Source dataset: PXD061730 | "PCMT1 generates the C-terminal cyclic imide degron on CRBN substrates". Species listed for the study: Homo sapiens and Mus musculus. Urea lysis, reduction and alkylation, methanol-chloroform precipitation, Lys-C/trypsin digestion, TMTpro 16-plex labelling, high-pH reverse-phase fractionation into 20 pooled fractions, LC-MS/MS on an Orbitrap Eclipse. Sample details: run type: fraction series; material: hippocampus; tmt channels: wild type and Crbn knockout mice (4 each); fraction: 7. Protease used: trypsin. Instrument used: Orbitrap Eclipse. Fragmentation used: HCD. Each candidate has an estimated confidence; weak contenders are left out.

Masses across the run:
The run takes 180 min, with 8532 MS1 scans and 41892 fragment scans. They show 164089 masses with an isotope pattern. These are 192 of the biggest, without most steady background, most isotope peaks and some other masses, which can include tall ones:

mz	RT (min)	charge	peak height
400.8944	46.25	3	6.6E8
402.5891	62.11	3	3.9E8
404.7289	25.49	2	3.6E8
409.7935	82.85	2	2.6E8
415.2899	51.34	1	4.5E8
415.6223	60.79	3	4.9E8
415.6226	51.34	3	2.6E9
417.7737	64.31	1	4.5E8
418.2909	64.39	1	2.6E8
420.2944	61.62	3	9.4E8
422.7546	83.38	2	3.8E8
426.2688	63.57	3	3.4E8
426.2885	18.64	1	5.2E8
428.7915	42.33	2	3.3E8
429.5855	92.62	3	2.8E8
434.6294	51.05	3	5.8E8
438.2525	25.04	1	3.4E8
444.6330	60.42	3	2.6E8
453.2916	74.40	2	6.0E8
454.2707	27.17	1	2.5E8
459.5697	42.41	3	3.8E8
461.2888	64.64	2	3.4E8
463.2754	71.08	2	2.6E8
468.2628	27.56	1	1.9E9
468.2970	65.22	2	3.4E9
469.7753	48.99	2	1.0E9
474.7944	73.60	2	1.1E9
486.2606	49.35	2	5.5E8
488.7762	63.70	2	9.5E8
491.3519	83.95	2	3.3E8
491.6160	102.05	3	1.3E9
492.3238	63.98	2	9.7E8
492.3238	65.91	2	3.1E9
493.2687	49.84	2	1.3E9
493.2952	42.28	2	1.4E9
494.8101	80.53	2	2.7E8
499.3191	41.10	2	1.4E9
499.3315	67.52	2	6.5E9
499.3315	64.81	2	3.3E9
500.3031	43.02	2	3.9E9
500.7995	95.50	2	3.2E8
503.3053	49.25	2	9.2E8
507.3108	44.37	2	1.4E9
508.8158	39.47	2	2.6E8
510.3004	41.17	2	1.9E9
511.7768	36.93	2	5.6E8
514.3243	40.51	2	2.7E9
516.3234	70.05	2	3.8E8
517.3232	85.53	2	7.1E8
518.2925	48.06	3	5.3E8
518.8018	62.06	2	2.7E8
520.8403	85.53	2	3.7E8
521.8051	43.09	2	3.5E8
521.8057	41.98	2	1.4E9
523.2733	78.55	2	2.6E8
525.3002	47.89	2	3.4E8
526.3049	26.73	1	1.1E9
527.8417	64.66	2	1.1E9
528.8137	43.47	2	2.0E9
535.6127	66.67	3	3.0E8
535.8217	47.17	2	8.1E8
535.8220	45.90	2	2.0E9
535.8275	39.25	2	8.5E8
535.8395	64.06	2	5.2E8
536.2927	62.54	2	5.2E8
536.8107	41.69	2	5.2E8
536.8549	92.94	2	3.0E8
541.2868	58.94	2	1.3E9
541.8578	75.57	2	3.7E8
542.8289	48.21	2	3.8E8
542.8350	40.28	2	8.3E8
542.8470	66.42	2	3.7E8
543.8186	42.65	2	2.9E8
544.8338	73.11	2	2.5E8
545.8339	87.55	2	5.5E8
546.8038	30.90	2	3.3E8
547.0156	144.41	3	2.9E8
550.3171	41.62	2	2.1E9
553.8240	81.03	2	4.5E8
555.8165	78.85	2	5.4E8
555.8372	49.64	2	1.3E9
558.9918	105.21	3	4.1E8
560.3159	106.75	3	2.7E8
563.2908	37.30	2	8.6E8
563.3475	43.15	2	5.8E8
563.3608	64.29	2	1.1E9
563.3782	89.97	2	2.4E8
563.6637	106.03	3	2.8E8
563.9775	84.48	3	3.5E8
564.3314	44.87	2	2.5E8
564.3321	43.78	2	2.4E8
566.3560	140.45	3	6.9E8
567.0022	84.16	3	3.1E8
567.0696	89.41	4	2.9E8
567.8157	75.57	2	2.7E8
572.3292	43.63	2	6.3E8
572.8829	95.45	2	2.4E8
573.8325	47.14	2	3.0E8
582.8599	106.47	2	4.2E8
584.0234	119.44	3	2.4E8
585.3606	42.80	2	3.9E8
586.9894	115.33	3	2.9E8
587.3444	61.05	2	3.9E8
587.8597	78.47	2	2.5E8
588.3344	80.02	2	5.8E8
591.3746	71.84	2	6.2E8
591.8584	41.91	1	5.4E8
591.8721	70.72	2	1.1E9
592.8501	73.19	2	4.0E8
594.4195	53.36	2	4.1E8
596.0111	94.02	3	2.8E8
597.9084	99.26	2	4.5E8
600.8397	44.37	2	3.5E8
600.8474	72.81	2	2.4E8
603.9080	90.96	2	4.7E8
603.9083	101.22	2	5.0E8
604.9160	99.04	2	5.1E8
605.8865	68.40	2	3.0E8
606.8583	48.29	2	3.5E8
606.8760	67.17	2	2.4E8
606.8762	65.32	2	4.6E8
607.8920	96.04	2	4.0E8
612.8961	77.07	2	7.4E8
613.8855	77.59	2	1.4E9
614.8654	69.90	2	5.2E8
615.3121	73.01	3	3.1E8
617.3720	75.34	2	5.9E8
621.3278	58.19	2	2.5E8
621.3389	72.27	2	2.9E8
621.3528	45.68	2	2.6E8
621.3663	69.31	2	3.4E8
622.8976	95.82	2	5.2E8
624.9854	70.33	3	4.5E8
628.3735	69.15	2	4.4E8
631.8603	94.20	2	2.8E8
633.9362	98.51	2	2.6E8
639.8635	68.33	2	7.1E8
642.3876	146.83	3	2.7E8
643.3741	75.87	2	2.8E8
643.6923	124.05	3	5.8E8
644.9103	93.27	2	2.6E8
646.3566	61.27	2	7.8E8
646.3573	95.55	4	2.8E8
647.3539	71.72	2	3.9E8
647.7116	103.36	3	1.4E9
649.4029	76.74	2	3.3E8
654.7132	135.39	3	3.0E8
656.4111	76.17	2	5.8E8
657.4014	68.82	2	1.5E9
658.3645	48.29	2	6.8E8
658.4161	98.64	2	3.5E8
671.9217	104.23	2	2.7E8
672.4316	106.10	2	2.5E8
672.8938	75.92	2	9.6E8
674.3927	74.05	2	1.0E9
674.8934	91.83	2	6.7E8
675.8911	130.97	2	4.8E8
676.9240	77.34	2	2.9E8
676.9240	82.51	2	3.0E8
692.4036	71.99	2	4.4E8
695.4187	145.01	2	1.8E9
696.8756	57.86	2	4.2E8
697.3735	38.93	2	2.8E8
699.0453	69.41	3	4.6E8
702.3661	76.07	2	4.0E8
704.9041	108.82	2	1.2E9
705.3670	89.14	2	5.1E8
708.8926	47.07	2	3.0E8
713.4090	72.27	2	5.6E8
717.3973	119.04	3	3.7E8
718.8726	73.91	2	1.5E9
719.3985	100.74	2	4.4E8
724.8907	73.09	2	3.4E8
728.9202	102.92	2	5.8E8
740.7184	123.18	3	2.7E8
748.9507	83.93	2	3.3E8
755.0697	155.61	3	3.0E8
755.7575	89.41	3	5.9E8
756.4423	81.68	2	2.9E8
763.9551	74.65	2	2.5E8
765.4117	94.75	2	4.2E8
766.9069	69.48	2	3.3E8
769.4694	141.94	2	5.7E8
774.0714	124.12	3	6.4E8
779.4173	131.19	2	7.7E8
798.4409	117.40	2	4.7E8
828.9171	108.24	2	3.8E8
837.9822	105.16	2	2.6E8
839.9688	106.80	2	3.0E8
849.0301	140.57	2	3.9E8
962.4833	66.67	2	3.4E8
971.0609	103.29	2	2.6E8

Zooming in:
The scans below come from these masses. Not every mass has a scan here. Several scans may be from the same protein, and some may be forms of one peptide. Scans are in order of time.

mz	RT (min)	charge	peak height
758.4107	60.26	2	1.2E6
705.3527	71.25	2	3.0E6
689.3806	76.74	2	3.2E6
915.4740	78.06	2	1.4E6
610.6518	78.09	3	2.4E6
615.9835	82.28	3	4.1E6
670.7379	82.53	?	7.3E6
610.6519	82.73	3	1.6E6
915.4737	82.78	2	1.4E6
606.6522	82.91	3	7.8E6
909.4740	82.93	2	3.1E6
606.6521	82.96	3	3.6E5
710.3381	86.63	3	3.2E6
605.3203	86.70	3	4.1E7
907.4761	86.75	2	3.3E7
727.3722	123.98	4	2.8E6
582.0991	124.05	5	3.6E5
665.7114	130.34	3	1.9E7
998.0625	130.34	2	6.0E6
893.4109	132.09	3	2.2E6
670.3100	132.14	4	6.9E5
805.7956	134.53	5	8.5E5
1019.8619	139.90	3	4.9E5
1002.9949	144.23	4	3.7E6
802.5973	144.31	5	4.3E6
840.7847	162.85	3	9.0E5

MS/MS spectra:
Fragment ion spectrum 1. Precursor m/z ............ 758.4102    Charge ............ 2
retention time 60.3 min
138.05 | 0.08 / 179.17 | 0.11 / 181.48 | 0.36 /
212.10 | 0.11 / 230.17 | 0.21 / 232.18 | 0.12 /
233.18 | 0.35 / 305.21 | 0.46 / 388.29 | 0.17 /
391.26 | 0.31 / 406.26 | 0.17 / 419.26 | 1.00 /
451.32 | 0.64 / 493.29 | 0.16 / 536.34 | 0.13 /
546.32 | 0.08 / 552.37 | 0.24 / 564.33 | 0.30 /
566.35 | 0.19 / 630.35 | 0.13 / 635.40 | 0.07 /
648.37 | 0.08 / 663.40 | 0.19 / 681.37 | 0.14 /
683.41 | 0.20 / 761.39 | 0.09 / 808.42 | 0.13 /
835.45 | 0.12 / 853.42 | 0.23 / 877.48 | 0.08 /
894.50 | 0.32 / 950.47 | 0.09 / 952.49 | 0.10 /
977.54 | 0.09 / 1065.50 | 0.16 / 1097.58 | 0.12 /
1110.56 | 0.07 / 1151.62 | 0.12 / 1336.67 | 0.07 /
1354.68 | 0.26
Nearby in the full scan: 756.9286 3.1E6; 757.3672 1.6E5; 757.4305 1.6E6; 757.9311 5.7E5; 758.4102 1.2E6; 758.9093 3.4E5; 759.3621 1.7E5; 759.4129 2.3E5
Annotated peaks: 451.32 is y1, 566.35 is y2, 681.37 is y3, 853.42 is y5, 952.49 is y6, 1110.56 is y8, 406.26 is b1, 493.29 is b2, 564.33 is b3, 663.40 is b4, 835.45 is b6, 950.47 is b7, 1065.50 is b8, 546.32 is b3-H2O, 536.34 is a3, 635.40 is a4, 305.21 is cleaved tag
Leading candidate: (+304.21)-TSAVGDDDK(+304.21)
How sure: 99%

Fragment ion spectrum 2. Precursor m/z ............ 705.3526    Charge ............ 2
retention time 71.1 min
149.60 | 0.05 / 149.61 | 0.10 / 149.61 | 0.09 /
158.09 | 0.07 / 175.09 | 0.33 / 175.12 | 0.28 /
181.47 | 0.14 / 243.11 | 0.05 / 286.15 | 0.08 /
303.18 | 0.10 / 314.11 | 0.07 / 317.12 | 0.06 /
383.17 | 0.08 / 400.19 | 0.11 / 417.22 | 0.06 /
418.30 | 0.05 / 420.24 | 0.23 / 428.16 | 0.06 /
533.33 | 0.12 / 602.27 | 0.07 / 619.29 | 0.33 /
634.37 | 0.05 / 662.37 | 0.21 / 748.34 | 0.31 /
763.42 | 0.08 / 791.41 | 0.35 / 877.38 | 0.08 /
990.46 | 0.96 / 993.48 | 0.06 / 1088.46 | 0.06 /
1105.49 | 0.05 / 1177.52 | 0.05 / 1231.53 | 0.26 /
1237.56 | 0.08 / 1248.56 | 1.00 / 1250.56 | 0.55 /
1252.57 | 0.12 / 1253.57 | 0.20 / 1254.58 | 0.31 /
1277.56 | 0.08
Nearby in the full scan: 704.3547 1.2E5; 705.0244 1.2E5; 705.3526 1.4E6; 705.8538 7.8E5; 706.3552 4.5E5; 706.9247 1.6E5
Annotated peaks: 175.12 is y1, 303.18 is y2, 417.22 is y3, 619.29 is y4, 748.34 is y5, 877.38 is y6, 990.46 is y7, 420.24 is b1, 533.33 is b2, 662.37 is b3, 791.41 is b4, 993.48 is b5, 158.09 is y1-NH3, 286.15 is y2-NH3, 400.19 is y3-NH3, 602.27 is y4-NH3, 634.37 is a3, 763.42 is a4, 243.11 is int(NQ), 317.12 is int(W(+15.99)N)
Leading candidate: (+304.21)-DLEEW(+15.99)NQR
How sure: 90%

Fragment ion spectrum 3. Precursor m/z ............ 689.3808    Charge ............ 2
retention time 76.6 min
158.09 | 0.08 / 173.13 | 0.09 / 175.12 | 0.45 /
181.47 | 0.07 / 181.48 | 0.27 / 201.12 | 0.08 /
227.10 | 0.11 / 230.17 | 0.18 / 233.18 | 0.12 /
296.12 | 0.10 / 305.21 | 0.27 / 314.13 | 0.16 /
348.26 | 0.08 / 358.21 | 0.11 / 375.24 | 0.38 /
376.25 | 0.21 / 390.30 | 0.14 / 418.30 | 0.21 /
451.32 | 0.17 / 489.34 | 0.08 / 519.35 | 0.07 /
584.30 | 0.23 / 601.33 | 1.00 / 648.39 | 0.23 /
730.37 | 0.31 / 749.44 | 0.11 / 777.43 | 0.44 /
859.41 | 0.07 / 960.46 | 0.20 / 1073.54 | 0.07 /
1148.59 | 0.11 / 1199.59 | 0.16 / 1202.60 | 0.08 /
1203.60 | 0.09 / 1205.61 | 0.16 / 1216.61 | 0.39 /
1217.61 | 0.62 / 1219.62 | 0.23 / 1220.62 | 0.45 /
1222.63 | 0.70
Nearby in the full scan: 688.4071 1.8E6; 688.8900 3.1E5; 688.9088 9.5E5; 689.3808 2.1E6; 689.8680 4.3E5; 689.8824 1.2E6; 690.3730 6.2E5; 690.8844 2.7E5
Annotated peaks: 175.12 is y1, 375.24 is y3, 601.33 is y5, 730.37 is y6, 859.41 is y7, 960.46 is y8, 418.30 is b1, 519.35 is b2, 648.39 is b3, 777.43 is b4, 158.09 is y1-NH3, 358.21 is y3-NH3, 584.30 is y5-NH3, 390.30 is a1, 749.44 is a4, 173.13 is int(SI-CO), 201.12 is int(SI), 227.10 is int(EP), 296.12 is int(PES-H2O), 314.13 is int(PES), 305.21 is cleaved tag
Leading candidate: (+304.21)-LTQ(+0.98)EPESIR
How sure: 99%

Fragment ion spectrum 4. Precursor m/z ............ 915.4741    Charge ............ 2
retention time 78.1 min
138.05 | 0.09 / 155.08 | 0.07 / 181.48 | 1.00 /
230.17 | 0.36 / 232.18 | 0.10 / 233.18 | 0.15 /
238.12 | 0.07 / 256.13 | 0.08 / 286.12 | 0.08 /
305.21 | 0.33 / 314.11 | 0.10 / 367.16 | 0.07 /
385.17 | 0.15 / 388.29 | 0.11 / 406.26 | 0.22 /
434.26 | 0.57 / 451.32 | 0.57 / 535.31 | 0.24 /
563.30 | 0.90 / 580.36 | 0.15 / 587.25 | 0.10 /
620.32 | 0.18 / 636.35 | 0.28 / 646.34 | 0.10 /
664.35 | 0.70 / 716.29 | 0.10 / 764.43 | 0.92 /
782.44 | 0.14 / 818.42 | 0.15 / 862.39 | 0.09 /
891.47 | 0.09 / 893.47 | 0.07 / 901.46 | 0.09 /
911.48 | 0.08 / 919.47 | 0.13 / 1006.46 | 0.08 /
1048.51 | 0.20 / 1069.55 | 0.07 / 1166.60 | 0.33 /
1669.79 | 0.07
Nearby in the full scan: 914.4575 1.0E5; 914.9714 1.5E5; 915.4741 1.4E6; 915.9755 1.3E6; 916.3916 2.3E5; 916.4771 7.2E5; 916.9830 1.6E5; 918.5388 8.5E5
Annotated peaks: 451.32 is y1, 580.36 is y2, 782.44 is y3, 911.48 is y4, 1069.55 is y6, 1166.60 is y7, 434.26 is b1, 563.30 is b2, 664.35 is b3, 818.42 is b5, 919.47 is b6, 1048.51 is b7, 764.43 is y3-H2O, 893.47 is y4-H2O, 646.34 is b3-H2O, 901.46 is b6-H2O, 406.26 is a1, 535.31 is a2, 636.35 is a3, 891.47 is a6, 155.08 is int(PG), 238.12 is int(TPG-H2O), 256.13 is int(TPG), 385.17 is int(ETPG), 587.25 is int(PGTEW(+15.99)), 716.29 is int(PGTEW(+15.99)E), 305.21 is cleaved tag
Leading candidate: (+304.21)-EETPGTEW(+15.99)EK(+304.21)
How sure: 90%

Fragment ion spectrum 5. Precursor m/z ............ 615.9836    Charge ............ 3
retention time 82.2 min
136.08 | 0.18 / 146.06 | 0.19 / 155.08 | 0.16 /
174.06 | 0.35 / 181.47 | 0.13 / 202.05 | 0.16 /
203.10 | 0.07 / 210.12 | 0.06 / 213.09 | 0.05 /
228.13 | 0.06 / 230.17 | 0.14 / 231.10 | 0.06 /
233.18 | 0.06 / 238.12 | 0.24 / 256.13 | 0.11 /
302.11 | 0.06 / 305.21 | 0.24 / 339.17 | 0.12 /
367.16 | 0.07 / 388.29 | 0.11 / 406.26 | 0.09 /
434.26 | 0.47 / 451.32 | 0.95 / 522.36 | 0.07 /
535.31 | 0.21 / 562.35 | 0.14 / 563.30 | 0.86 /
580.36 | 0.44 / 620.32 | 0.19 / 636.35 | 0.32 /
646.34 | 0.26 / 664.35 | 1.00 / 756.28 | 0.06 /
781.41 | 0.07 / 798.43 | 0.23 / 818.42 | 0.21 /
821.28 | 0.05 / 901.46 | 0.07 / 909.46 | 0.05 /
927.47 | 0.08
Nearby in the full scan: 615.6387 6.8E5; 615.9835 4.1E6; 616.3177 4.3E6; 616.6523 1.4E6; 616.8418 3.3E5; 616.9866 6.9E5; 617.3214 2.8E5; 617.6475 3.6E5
Against scan 4, the neutral mass is about 16.00 Da heavier. The peaks in common include scan 4's b1, b2, b3, b5, y1 and y2. Moved by the same mass: scan 4's y3 to 798.43, y4 to 927.47.
Annotated peaks: 451.32 is y1, 580.36 is y2, 798.43 is y3, 927.47 is y4, 434.26 is b1, 563.30 is b2, 664.35 is b3, 818.42 is b5, 562.35 is y2-H2O, 781.41 is y3-NH3, 909.46 is y4-H2O, 646.34 is b3-H2O, 901.46 is b6-H2O, 406.26 is a1, 535.31 is a2, 636.35 is a3, 155.08 is int(PG), 203.10 is int(ET-CO), 213.09 is int(ET-H2O), 231.10 is int(ET), 238.12 is int(TPG-H2O), 256.13 is int(TPG), 305.21 is cleaved tag
Leading candidate: (+304.21)-EETPGTEW(+31.99)EK(+304.21)
How sure: 90%

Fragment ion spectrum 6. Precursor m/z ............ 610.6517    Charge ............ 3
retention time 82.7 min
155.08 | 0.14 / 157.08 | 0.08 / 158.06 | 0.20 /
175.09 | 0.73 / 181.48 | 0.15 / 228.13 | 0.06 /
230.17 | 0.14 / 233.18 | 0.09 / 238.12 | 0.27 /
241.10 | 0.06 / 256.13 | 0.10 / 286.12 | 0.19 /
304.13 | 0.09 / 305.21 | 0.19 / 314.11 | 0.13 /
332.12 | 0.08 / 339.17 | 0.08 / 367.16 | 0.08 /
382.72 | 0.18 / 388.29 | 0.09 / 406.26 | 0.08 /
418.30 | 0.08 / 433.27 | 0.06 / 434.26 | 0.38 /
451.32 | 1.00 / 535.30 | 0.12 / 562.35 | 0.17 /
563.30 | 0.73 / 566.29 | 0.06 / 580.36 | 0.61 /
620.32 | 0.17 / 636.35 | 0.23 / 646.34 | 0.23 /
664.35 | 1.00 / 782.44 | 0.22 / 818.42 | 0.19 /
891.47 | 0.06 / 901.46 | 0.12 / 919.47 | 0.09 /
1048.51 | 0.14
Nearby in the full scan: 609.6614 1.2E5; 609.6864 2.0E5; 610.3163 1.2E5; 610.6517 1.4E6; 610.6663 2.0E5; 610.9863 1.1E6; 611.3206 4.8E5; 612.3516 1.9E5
The same neutral mass as scan 4, in a different charge state, but 5 min later. Recurring here: scan 4's b2, b3, b5, b6, b7, y1, y2 and y3.
Annotated peaks: 451.32 is y1, 580.36 is y2, 782.44 is y3, 434.26 is b1, 563.30 is b2, 664.35 is b3, 818.42 is b5, 919.47 is b6, 1048.51 is b7, 562.35 is y2-H2O, 382.72 is y3-H2O²⁺, 646.34 is b3-H2O, 901.46 is b6-H2O, 406.26 is a1, 535.30 is a2, 636.35 is a3, 891.47 is a6, 155.08 is int(PG), 238.12 is int(TPG-H2O), 256.13 is int(TPG), 304.13 is int(EW(+15.99)-CO), 314.11 is int(EW(+15.99)-H2O), 332.12 is int(EW(+15.99)), 305.21 is cleaved tag
Leading candidate: (+304.21)-EETPGTEW(+15.99)EK(+304.21)
How sure: 90%

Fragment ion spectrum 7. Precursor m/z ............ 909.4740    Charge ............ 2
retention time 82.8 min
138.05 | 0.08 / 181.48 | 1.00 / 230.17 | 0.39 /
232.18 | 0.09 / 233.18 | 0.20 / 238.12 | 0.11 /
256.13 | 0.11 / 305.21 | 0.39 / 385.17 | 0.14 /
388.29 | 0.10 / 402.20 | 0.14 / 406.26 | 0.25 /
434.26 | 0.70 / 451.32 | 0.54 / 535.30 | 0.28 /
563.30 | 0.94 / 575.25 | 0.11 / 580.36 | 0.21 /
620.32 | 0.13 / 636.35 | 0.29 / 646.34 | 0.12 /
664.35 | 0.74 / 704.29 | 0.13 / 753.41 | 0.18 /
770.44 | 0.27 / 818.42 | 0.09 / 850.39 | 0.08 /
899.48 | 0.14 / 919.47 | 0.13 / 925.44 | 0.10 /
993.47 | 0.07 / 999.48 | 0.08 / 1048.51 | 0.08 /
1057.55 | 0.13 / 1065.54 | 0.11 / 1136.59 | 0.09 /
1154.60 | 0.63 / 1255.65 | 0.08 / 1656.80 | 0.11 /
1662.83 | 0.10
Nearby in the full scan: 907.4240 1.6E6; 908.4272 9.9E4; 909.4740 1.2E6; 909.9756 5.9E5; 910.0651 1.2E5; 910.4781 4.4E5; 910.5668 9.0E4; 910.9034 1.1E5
Against scan 6, this peptide measures about 12.00 Da lighter. Recurring here: that scan's b1, b2, b3, b5, b6, b7, y1 and y2. Moved by the same mass: scan 6's y3 to 770.44.
Annotated peaks: 451.32 is y1, 580.36 is y2, 770.44 is y3, 899.48 is y4, 1057.55 is y6, 1154.60 is y7, 1255.65 is y8, 434.26 is b1, 563.30 is b2, 664.35 is b3, 818.42 is b5, 919.47 is b6, 1048.51 is b7, 753.41 is y3-NH3, 1136.59 is y7-H2O, 646.34 is b3-H2O, 406.26 is a1, 535.30 is a2, 636.35 is a3, 238.12 is int(TPG-H2O), 256.13 is int(TPG), 385.17 is int(ETPG), 575.25 is int(PGTEW(+3.99)), 704.29 is int(PGTEW(+3.99)E), 305.21 is cleaved tag
Leading candidate: (+304.21)-EETPGTEW(+3.99)EK(+304.21)
How sure: 90%

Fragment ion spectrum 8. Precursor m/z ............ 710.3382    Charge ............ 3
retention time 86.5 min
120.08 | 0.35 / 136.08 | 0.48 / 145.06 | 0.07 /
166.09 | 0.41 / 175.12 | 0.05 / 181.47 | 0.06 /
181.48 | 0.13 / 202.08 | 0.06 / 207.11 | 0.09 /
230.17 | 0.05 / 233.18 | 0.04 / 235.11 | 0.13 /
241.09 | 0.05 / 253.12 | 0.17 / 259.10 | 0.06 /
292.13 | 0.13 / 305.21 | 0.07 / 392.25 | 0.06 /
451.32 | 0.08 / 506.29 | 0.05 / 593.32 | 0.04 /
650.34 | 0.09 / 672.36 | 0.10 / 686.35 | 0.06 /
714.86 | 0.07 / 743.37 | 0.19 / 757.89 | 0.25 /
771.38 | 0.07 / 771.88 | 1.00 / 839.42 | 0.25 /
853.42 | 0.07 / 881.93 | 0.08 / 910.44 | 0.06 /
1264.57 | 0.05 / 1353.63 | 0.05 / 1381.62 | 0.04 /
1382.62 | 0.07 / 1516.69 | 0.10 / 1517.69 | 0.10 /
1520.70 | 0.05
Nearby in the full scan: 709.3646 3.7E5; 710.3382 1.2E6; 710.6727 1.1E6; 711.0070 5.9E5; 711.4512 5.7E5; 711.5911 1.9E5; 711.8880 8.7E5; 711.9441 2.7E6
Annotated peaks: 166.09 is y1, 253.12 is y2, 1382.62 is y14, 392.25 is b1, 506.29 is b2, 593.32 is b3, 650.34 is b4, 686.35 is b10²⁺, 714.86 is b11²⁺, 743.37 is b12²⁺, 771.88 is b13²⁺, 853.42 is b14²⁺, 881.93 is b15²⁺, 235.11 is y2-H2O, 292.13 is y3-H2O, 145.06 is int(SG), 202.08 is int(NS), 241.09 is int(NSG-H2O), 259.10 is int(NSG), 120.08 is F immonium, 136.08 is Y immonium, 305.21 is cleaved tag
Leading candidate: (+304.21)-SNSGPYR(+28.03)GGYGGGYGGGSF
How sure: 80%
Other candidates: something else (20%)

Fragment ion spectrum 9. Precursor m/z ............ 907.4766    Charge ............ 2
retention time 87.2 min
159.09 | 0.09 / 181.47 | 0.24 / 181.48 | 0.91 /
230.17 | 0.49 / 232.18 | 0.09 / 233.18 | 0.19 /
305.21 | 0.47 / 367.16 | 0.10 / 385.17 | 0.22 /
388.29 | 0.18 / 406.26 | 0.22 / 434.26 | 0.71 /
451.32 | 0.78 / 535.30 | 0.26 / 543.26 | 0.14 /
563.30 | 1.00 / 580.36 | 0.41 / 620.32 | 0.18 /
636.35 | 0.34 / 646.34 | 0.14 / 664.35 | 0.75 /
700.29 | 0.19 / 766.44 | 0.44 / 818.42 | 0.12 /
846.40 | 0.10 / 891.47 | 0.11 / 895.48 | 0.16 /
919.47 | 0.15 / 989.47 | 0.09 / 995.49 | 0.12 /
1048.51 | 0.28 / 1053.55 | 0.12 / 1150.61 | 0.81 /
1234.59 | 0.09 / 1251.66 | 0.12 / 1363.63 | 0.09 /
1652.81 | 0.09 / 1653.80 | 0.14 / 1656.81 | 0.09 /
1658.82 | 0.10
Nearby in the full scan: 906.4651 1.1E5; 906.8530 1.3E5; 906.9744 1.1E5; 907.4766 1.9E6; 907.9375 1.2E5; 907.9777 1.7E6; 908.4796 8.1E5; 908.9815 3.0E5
Against scan 7, the neutral mass is about 3.99 Da lighter. The peaks in common include that scan's b1, b2, b3, b5, b6, b7, y1 and y2. Shifted by that mass: that scan's y3 to 766.44, y4 to 895.48, y6 to 1053.55, y7 to 1150.61, y8 to 1251.66.
Annotated peaks: 451.32 is y1, 580.36 is y2, 766.44 is y3, 895.48 is y4, 1053.55 is y6, 1150.61 is y7, 1251.66 is y8, 434.26 is b1, 563.30 is b2, 664.35 is b3, 818.42 is b5, 919.47 is b6, 1048.51 is b7, 1234.59 is b8, 1363.63 is b9, 646.34 is b3-H2O, 406.26 is a1, 535.30 is a2, 636.35 is a3, 891.47 is a6, 385.17 is int(ETPG), 700.29 is int(PGTEWE), 159.09 is W immonium, 305.21 is cleaved tag
Leading candidate: (+304.21)-EETPGTEWEK(+304.21)
How sure: 99%

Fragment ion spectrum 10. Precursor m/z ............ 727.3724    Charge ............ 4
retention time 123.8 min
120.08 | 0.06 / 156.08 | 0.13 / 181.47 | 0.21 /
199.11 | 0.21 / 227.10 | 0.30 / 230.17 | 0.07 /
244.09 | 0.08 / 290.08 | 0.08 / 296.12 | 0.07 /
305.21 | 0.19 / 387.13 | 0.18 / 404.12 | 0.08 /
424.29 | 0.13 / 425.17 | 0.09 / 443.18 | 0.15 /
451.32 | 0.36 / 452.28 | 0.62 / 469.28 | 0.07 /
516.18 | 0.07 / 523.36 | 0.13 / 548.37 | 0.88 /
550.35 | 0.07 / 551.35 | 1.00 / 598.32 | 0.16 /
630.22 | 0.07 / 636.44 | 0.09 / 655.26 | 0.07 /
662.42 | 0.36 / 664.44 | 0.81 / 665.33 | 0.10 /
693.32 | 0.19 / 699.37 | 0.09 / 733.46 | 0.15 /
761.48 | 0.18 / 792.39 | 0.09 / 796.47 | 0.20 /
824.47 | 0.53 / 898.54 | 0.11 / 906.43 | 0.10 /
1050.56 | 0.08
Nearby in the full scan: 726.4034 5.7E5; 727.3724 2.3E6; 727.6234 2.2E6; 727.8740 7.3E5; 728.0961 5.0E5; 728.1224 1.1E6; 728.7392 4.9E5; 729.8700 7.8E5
Annotated peaks: 451.32 is y1, 548.37 is y2, 662.42 is y3, 761.48 is y4, 898.54 is y5, 452.28 is b1, 551.35 is b2, 664.44 is b3, 824.47 is b4, 1050.56 is b6, 424.29 is a1, 523.36 is a2, 636.44 is a3, 796.47 is a4, 199.11 is int(PE-CO), 227.10 is int(PE), 244.09 is int(EN), 290.08 is int(EC(+57.02)), 387.13 is int(C(+57.02)PE), 404.12 is int(C(+57.02)EN), 443.18 is int(PETD), 516.18 is int(PEC(+57.02)E), 630.22 is int(PEC(+57.02)EN), 693.32 is int(PETDLH), 120.08 is F immonium, 305.21 is cleaved tag
Leading candidate: (+304.21)-FVLC(+57.02)PEC(+57.02)ENPETDLHVNPK(+304.21)
How sure: 99%

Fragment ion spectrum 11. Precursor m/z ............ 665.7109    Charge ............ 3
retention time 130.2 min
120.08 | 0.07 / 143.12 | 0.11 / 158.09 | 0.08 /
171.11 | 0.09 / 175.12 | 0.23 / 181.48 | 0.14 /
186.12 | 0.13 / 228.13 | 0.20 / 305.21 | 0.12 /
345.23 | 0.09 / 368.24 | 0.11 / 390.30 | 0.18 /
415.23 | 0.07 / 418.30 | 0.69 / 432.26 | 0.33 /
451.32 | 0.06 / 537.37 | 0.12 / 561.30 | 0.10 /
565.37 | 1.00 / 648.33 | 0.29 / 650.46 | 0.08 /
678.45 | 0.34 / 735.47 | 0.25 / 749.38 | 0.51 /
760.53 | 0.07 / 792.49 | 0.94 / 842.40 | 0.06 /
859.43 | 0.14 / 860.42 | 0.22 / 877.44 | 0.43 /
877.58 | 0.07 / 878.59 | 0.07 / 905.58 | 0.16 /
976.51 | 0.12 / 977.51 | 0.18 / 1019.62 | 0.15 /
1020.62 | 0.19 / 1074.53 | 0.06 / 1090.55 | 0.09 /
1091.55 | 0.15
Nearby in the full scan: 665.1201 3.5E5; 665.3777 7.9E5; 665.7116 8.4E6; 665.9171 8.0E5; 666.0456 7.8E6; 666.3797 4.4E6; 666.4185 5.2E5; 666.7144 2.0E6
Annotated peaks: 175.12 is y1, 345.23 is y3, 432.26 is y4, 561.30 is y5, 648.33 is y6, 749.38 is y7, 877.44 is y8, 976.51 is y9, 1090.55 is y10, 418.30 is b1, 565.37 is b2, 678.45 is b3, 735.47 is b4, 792.49 is b5, 905.58 is b6, 1019.62 is b7, 158.09 is y1-NH3, 415.23 is y4-NH3, 859.43 is y8-H2O, 860.42 is y8-NH3, 390.30 is a1, 537.37 is a2, 650.46 is a3, 877.58 is a6, 143.12 is int(IG-CO), 171.11 is int(IG), 228.13 is int(LN), 120.08 is F immonium, 305.21 is cleaved tag, 878.59 is a6 isotope, 1020.62 is b7 isotope
Leading candidate: (+304.21)-LFIGGLNVQTSESGLR
How sure: 99%

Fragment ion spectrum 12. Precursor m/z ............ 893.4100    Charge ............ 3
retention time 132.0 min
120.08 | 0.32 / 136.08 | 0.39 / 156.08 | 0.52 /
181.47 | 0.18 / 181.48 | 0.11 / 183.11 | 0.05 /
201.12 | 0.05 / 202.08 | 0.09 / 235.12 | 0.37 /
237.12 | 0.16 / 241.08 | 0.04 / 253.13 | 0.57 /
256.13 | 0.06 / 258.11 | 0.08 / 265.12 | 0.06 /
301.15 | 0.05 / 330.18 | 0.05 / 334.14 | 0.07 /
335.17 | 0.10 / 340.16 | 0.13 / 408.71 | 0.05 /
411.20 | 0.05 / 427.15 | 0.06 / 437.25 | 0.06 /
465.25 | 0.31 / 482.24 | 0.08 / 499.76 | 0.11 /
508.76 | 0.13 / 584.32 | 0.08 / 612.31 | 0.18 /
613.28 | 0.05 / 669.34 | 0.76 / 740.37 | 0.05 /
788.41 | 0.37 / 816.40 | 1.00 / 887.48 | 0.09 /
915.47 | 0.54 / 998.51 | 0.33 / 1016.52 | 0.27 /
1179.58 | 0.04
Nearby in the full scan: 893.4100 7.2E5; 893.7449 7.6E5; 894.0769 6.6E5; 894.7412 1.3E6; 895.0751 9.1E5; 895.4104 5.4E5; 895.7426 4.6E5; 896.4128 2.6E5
Annotated peaks: 156.08 is y1, 253.13 is y2, 340.16 is y3, 411.20 is y4, 482.24 is y5, 613.28 is y6, 465.25 is b1, 612.31 is b2, 669.34 is b3, 816.40 is b4, 915.47 is b5, 1016.52 is b6, 1179.58 is b7, 235.12 is y2-H2O, 998.51 is b6-H2O, 437.25 is a1, 584.32 is a2, 788.41 is a4, 887.48 is a5, 183.11 is int(VT-H2O), 201.12 is int(VT), 202.08 is int(SN), 237.12 is int(TY-CO), 256.13 is int(ASP), 258.11 is int(ADA), 265.12 is int(TY), 301.15 is int(SNV), 120.08 is F immonium, 136.08 is Y immonium
Leading candidate: (+304.21)-C(+57.02)FGFVTYSNVEEADAAMAASPH
How sure: 99%

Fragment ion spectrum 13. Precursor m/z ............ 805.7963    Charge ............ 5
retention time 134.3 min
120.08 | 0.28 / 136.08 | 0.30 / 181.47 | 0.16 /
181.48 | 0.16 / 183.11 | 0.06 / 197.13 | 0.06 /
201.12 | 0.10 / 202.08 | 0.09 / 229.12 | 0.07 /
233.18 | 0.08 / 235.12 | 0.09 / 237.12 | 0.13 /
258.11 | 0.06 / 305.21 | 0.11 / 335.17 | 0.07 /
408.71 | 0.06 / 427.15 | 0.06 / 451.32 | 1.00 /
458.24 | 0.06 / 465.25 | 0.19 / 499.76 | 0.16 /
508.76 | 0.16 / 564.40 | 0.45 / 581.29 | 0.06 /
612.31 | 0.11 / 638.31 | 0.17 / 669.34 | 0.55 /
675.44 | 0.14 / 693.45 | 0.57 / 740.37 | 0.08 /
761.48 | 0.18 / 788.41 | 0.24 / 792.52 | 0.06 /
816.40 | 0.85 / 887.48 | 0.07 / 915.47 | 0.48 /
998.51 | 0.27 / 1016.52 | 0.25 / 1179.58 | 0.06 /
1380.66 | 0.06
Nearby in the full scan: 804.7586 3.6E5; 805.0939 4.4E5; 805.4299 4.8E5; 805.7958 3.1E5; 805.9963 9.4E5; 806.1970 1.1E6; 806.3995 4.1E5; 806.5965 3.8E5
Relative to scan 12, the neutral mass is about 1346.74 Da heavier. Shared peaks include that scan's b1, b2, b3, b4, b5, b6 and b7.
Annotated peaks: 451.32 is y1, 564.40 is y2, 693.45 is y3, 792.52 is y4, 465.25 is b1, 612.31 is b2, 669.34 is b3, 816.40 is b4, 915.47 is b5, 1016.52 is b6, 1179.58 is b7, 1380.66 is b9, 675.44 is y3-H2O, 998.51 is b6-H2O, 788.41 is a4, 887.48 is a5, 183.11 is int(VT-H2O), 201.12 is int(VT), 202.08 is int(SN), 229.12 is int(VE), 235.12 is int(PH), 258.11 is int(ADA), 120.08 is F immonium, 136.08 is Y immonium, 305.21 is cleaved tag
Leading candidate: (+304.21)-C(+57.02)FGFVTYSNVEEADAAM(+15.99)AASPHAVDGNTVELK(+304.21)
How sure: 90%

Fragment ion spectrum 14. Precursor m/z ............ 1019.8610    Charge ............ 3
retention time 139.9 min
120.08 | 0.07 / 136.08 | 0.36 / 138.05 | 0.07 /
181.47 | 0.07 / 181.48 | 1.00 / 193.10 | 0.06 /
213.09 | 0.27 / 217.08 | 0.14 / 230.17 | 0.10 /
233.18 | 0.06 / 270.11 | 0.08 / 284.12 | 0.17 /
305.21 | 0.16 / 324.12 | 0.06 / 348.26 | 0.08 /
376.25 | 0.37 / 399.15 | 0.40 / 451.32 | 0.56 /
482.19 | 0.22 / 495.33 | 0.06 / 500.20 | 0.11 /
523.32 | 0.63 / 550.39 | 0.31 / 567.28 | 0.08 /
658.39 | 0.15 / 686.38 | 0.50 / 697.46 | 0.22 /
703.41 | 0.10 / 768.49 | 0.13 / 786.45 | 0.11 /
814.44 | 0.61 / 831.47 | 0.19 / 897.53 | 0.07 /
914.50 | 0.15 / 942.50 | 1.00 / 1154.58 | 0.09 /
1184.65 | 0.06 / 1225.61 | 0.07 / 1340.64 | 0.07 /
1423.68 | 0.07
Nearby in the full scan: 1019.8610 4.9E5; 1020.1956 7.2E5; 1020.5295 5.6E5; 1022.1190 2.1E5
Annotated peaks: 451.32 is y1, 550.39 is y2, 697.46 is y3, 768.49 is y4, 897.53 is y5, 1184.65 is y8, 376.25 is b1, 523.32 is b2, 686.38 is b3, 814.44 is b4, 942.50 is b5, 1154.58 is b7, 1225.61 is b8, 1340.64 is b9, 1423.68 is b10-H2O, 348.26 is a1, 495.33 is a2, 658.39 is a3, 786.45 is a4, 914.50 is a5, 213.09 is int(PD), 217.08 is int(DT), 284.12 is int(PDA), 399.15 is int(PDAD), 500.20 is int(PDADT), 120.08 is F immonium, 136.08 is Y immonium, 305.21 is cleaved tag
Leading candidate: (+304.21)-AFYQQPDADTIGYVASEEAFVK(+304.21)
How sure: 99%

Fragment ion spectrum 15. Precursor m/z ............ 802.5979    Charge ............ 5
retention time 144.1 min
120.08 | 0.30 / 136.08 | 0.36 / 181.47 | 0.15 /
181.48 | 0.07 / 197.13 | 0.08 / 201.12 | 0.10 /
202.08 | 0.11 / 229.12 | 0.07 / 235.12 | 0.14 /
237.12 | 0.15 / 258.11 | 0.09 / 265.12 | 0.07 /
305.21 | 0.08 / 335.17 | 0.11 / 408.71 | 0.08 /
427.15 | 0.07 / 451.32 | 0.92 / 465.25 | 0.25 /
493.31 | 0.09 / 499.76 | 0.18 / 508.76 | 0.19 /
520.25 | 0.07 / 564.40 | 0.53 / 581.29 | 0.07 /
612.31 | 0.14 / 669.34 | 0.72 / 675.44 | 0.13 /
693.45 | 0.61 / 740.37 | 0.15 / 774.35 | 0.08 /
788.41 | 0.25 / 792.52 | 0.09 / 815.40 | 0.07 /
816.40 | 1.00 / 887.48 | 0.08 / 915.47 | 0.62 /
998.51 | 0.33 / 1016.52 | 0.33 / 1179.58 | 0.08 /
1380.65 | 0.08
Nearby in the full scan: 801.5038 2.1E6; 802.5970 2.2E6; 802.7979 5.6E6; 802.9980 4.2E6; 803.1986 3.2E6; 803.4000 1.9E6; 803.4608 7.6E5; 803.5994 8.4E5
Relative to scan 13, this peptide measures about 15.99 Da lighter. Shared peaks include that scan's b5, b6, b7, b9, y1, y2, y3 and y4.
Annotated peaks: 451.32 is y1, 564.40 is y2, 693.45 is y3, 792.52 is y4, 465.25 is b1, 612.31 is b2, 669.34 is b3, 816.40 is b4, 915.47 is b5, 1016.52 is b6, 1179.58 is b7, 1380.65 is b9, 675.44 is y3-H2O, 998.51 is b6-H2O, 788.41 is a4, 887.48 is a5, 201.12 is int(VT), 202.08 is int(SN), 229.12 is int(VE), 235.12 is int(PH), 237.12 is int(TY-CO), 258.11 is int(ADA), 265.12 is int(TY), 520.25 is int(PHAVD), 120.08 is F immonium, 136.08 is Y immonium, 305.21 is cleaved tag
Leading candidate: (+304.21)-C(+57.02)FGFVTYSNVEEADAAMAASPHAVDGNTVELK(+304.21)
How sure: 90%

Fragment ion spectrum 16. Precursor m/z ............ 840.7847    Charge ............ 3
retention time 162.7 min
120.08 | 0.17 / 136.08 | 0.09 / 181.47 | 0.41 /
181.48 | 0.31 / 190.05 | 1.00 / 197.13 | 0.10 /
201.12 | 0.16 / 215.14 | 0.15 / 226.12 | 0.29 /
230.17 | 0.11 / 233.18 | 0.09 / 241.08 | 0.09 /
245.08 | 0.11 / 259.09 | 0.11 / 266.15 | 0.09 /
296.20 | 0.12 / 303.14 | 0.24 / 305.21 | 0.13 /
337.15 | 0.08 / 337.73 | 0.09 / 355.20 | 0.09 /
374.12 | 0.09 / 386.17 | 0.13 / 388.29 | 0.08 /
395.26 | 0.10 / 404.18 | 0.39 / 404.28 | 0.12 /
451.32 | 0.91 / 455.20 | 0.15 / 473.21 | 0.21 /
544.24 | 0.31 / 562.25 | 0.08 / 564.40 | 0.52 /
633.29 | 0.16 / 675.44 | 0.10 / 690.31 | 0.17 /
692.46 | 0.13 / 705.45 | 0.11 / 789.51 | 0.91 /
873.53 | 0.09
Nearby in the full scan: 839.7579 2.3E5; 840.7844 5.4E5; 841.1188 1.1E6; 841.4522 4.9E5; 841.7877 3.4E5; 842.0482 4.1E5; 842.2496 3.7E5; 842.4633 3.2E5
Annotated peaks: 451.32 is y1, 564.40 is y2, 692.46 is y3, 789.51 is y4, 395.26 is y4²⁺, 190.05 is b1, 303.14 is b2, 404.18 is b3, 562.25 is b5, 633.29 is b6, 690.31 is b7, 675.44 is y3-NH3, 386.17 is b3-H2O, 473.21 is b4-H2O, 544.24 is b5-H2O, 197.13 is int(IT-H2O), 201.12 is int(IS), 215.14 is int(IT), 226.12 is int(PQ), 241.08 is int(EE-H2O), 245.08 is int(DE), 259.09 is int(EE), 374.12 is int(DEE), 305.21 is cleaved tag
Leading candidate: (+42.01)-M(+15.99)ITSAAGIISLLDEEEPQLK(+304.21)
How sure: 99%

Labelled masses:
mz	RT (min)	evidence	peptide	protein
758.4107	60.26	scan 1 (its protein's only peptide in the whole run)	(+304.21)-TSAVGDDDK(+304.21)	Sema4g (rests on one peptide)
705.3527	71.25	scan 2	(+304.21)-DLEEW(+15.99)NQR	Cltb
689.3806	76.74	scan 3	(+304.21)-LTQ(+0.98)EPESIR	Cltb
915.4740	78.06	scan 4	(+304.21)-EETPGTEW(+15.99)EK(+304.21)	Cltb
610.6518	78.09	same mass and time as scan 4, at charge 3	(+304.21)-EETPGTEW(+15.99)EK(+304.21)	Cltb
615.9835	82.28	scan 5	(+304.21)-EETPGTEW(+31.99)EK(+304.21)	Cltb
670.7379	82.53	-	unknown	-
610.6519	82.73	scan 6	(+304.21)-EETPGTEW(+15.99)EK(+304.21)	Cltb
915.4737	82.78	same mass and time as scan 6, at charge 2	(+304.21)-EETPGTEW(+15.99)EK(+304.21)	Cltb
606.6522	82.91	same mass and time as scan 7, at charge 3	(+304.21)-EETPGTEW(+3.99)EK(+304.21)	Cltb
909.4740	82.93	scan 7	(+304.21)-EETPGTEW(+3.99)EK(+304.21)	Cltb
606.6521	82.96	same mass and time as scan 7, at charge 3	(+304.21)-EETPGTEW(+3.99)EK(+304.21)	Cltb
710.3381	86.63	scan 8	(+304.21)-SNSGPYR(+28.03)GGYGGGYGGGSF (uncertain)	Hnrnpa0, if the peptide is right
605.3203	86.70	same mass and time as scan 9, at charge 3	(+304.21)-EETPGTEWEK(+304.21)	Cltb
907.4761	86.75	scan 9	(+304.21)-EETPGTEWEK(+304.21)	Cltb
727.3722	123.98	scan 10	(+304.21)-FVLC(+57.02)PEC(+57.02)ENPETDLHVNPK(+304.21)	Eif5
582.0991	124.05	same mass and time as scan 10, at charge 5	(+304.21)-FVLC(+57.02)PEC(+57.02)ENPETDLHVNPK(+304.21)	Eif5
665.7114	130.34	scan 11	(+304.21)-LFIGGLNVQTSESGLR	Hnrnpa0
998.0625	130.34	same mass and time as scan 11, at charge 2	(+304.21)-LFIGGLNVQTSESGLR	Hnrnpa0
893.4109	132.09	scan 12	(+304.21)-C(+57.02)FGFVTYSNVEEADAAMAASPH	Hnrnpa0
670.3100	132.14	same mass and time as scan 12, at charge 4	(+304.21)-C(+57.02)FGFVTYSNVEEADAAMAASPH	Hnrnpa0
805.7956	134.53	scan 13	(+304.21)-C(+57.02)FGFVTYSNVEEADAAM(+15.99)AASPHAVDGNTVELK(+304.21)	Hnrnpa0
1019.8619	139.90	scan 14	(+304.21)-AFYQQPDADTIGYVASEEAFVK(+304.21)	Cltb
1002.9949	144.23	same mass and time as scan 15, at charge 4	(+304.21)-C(+57.02)FGFVTYSNVEEADAAMAASPHAVDGNTVELK(+304.21)	Hnrnpa0
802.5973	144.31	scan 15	(+304.21)-C(+57.02)FGFVTYSNVEEADAAMAASPHAVDGNTVELK(+304.21)	Hnrnpa0
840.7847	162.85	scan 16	(+42.01)-M(+15.99)ITSAAGIISLLDEEEPQLK(+304.21)	Psmd1

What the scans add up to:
- Scans 2, 3, 4, 5, 6, 7, 9 and 14: 4 peptides of Clathrin light chain B (Cltb, Q6IRU5). These scans cover residues 96-104, 135-142, 160-181 and 185-194 of its 229 residues.
- Scans 11, 12, 13 and 15: 3 peptides of Heterogeneous nuclear ribonucleoprotein A0 (Hnrnpa0, Q9CX86). These scans cover residues 9-24 and 49-80 of its 305 residues. Scan 8 may belong here too.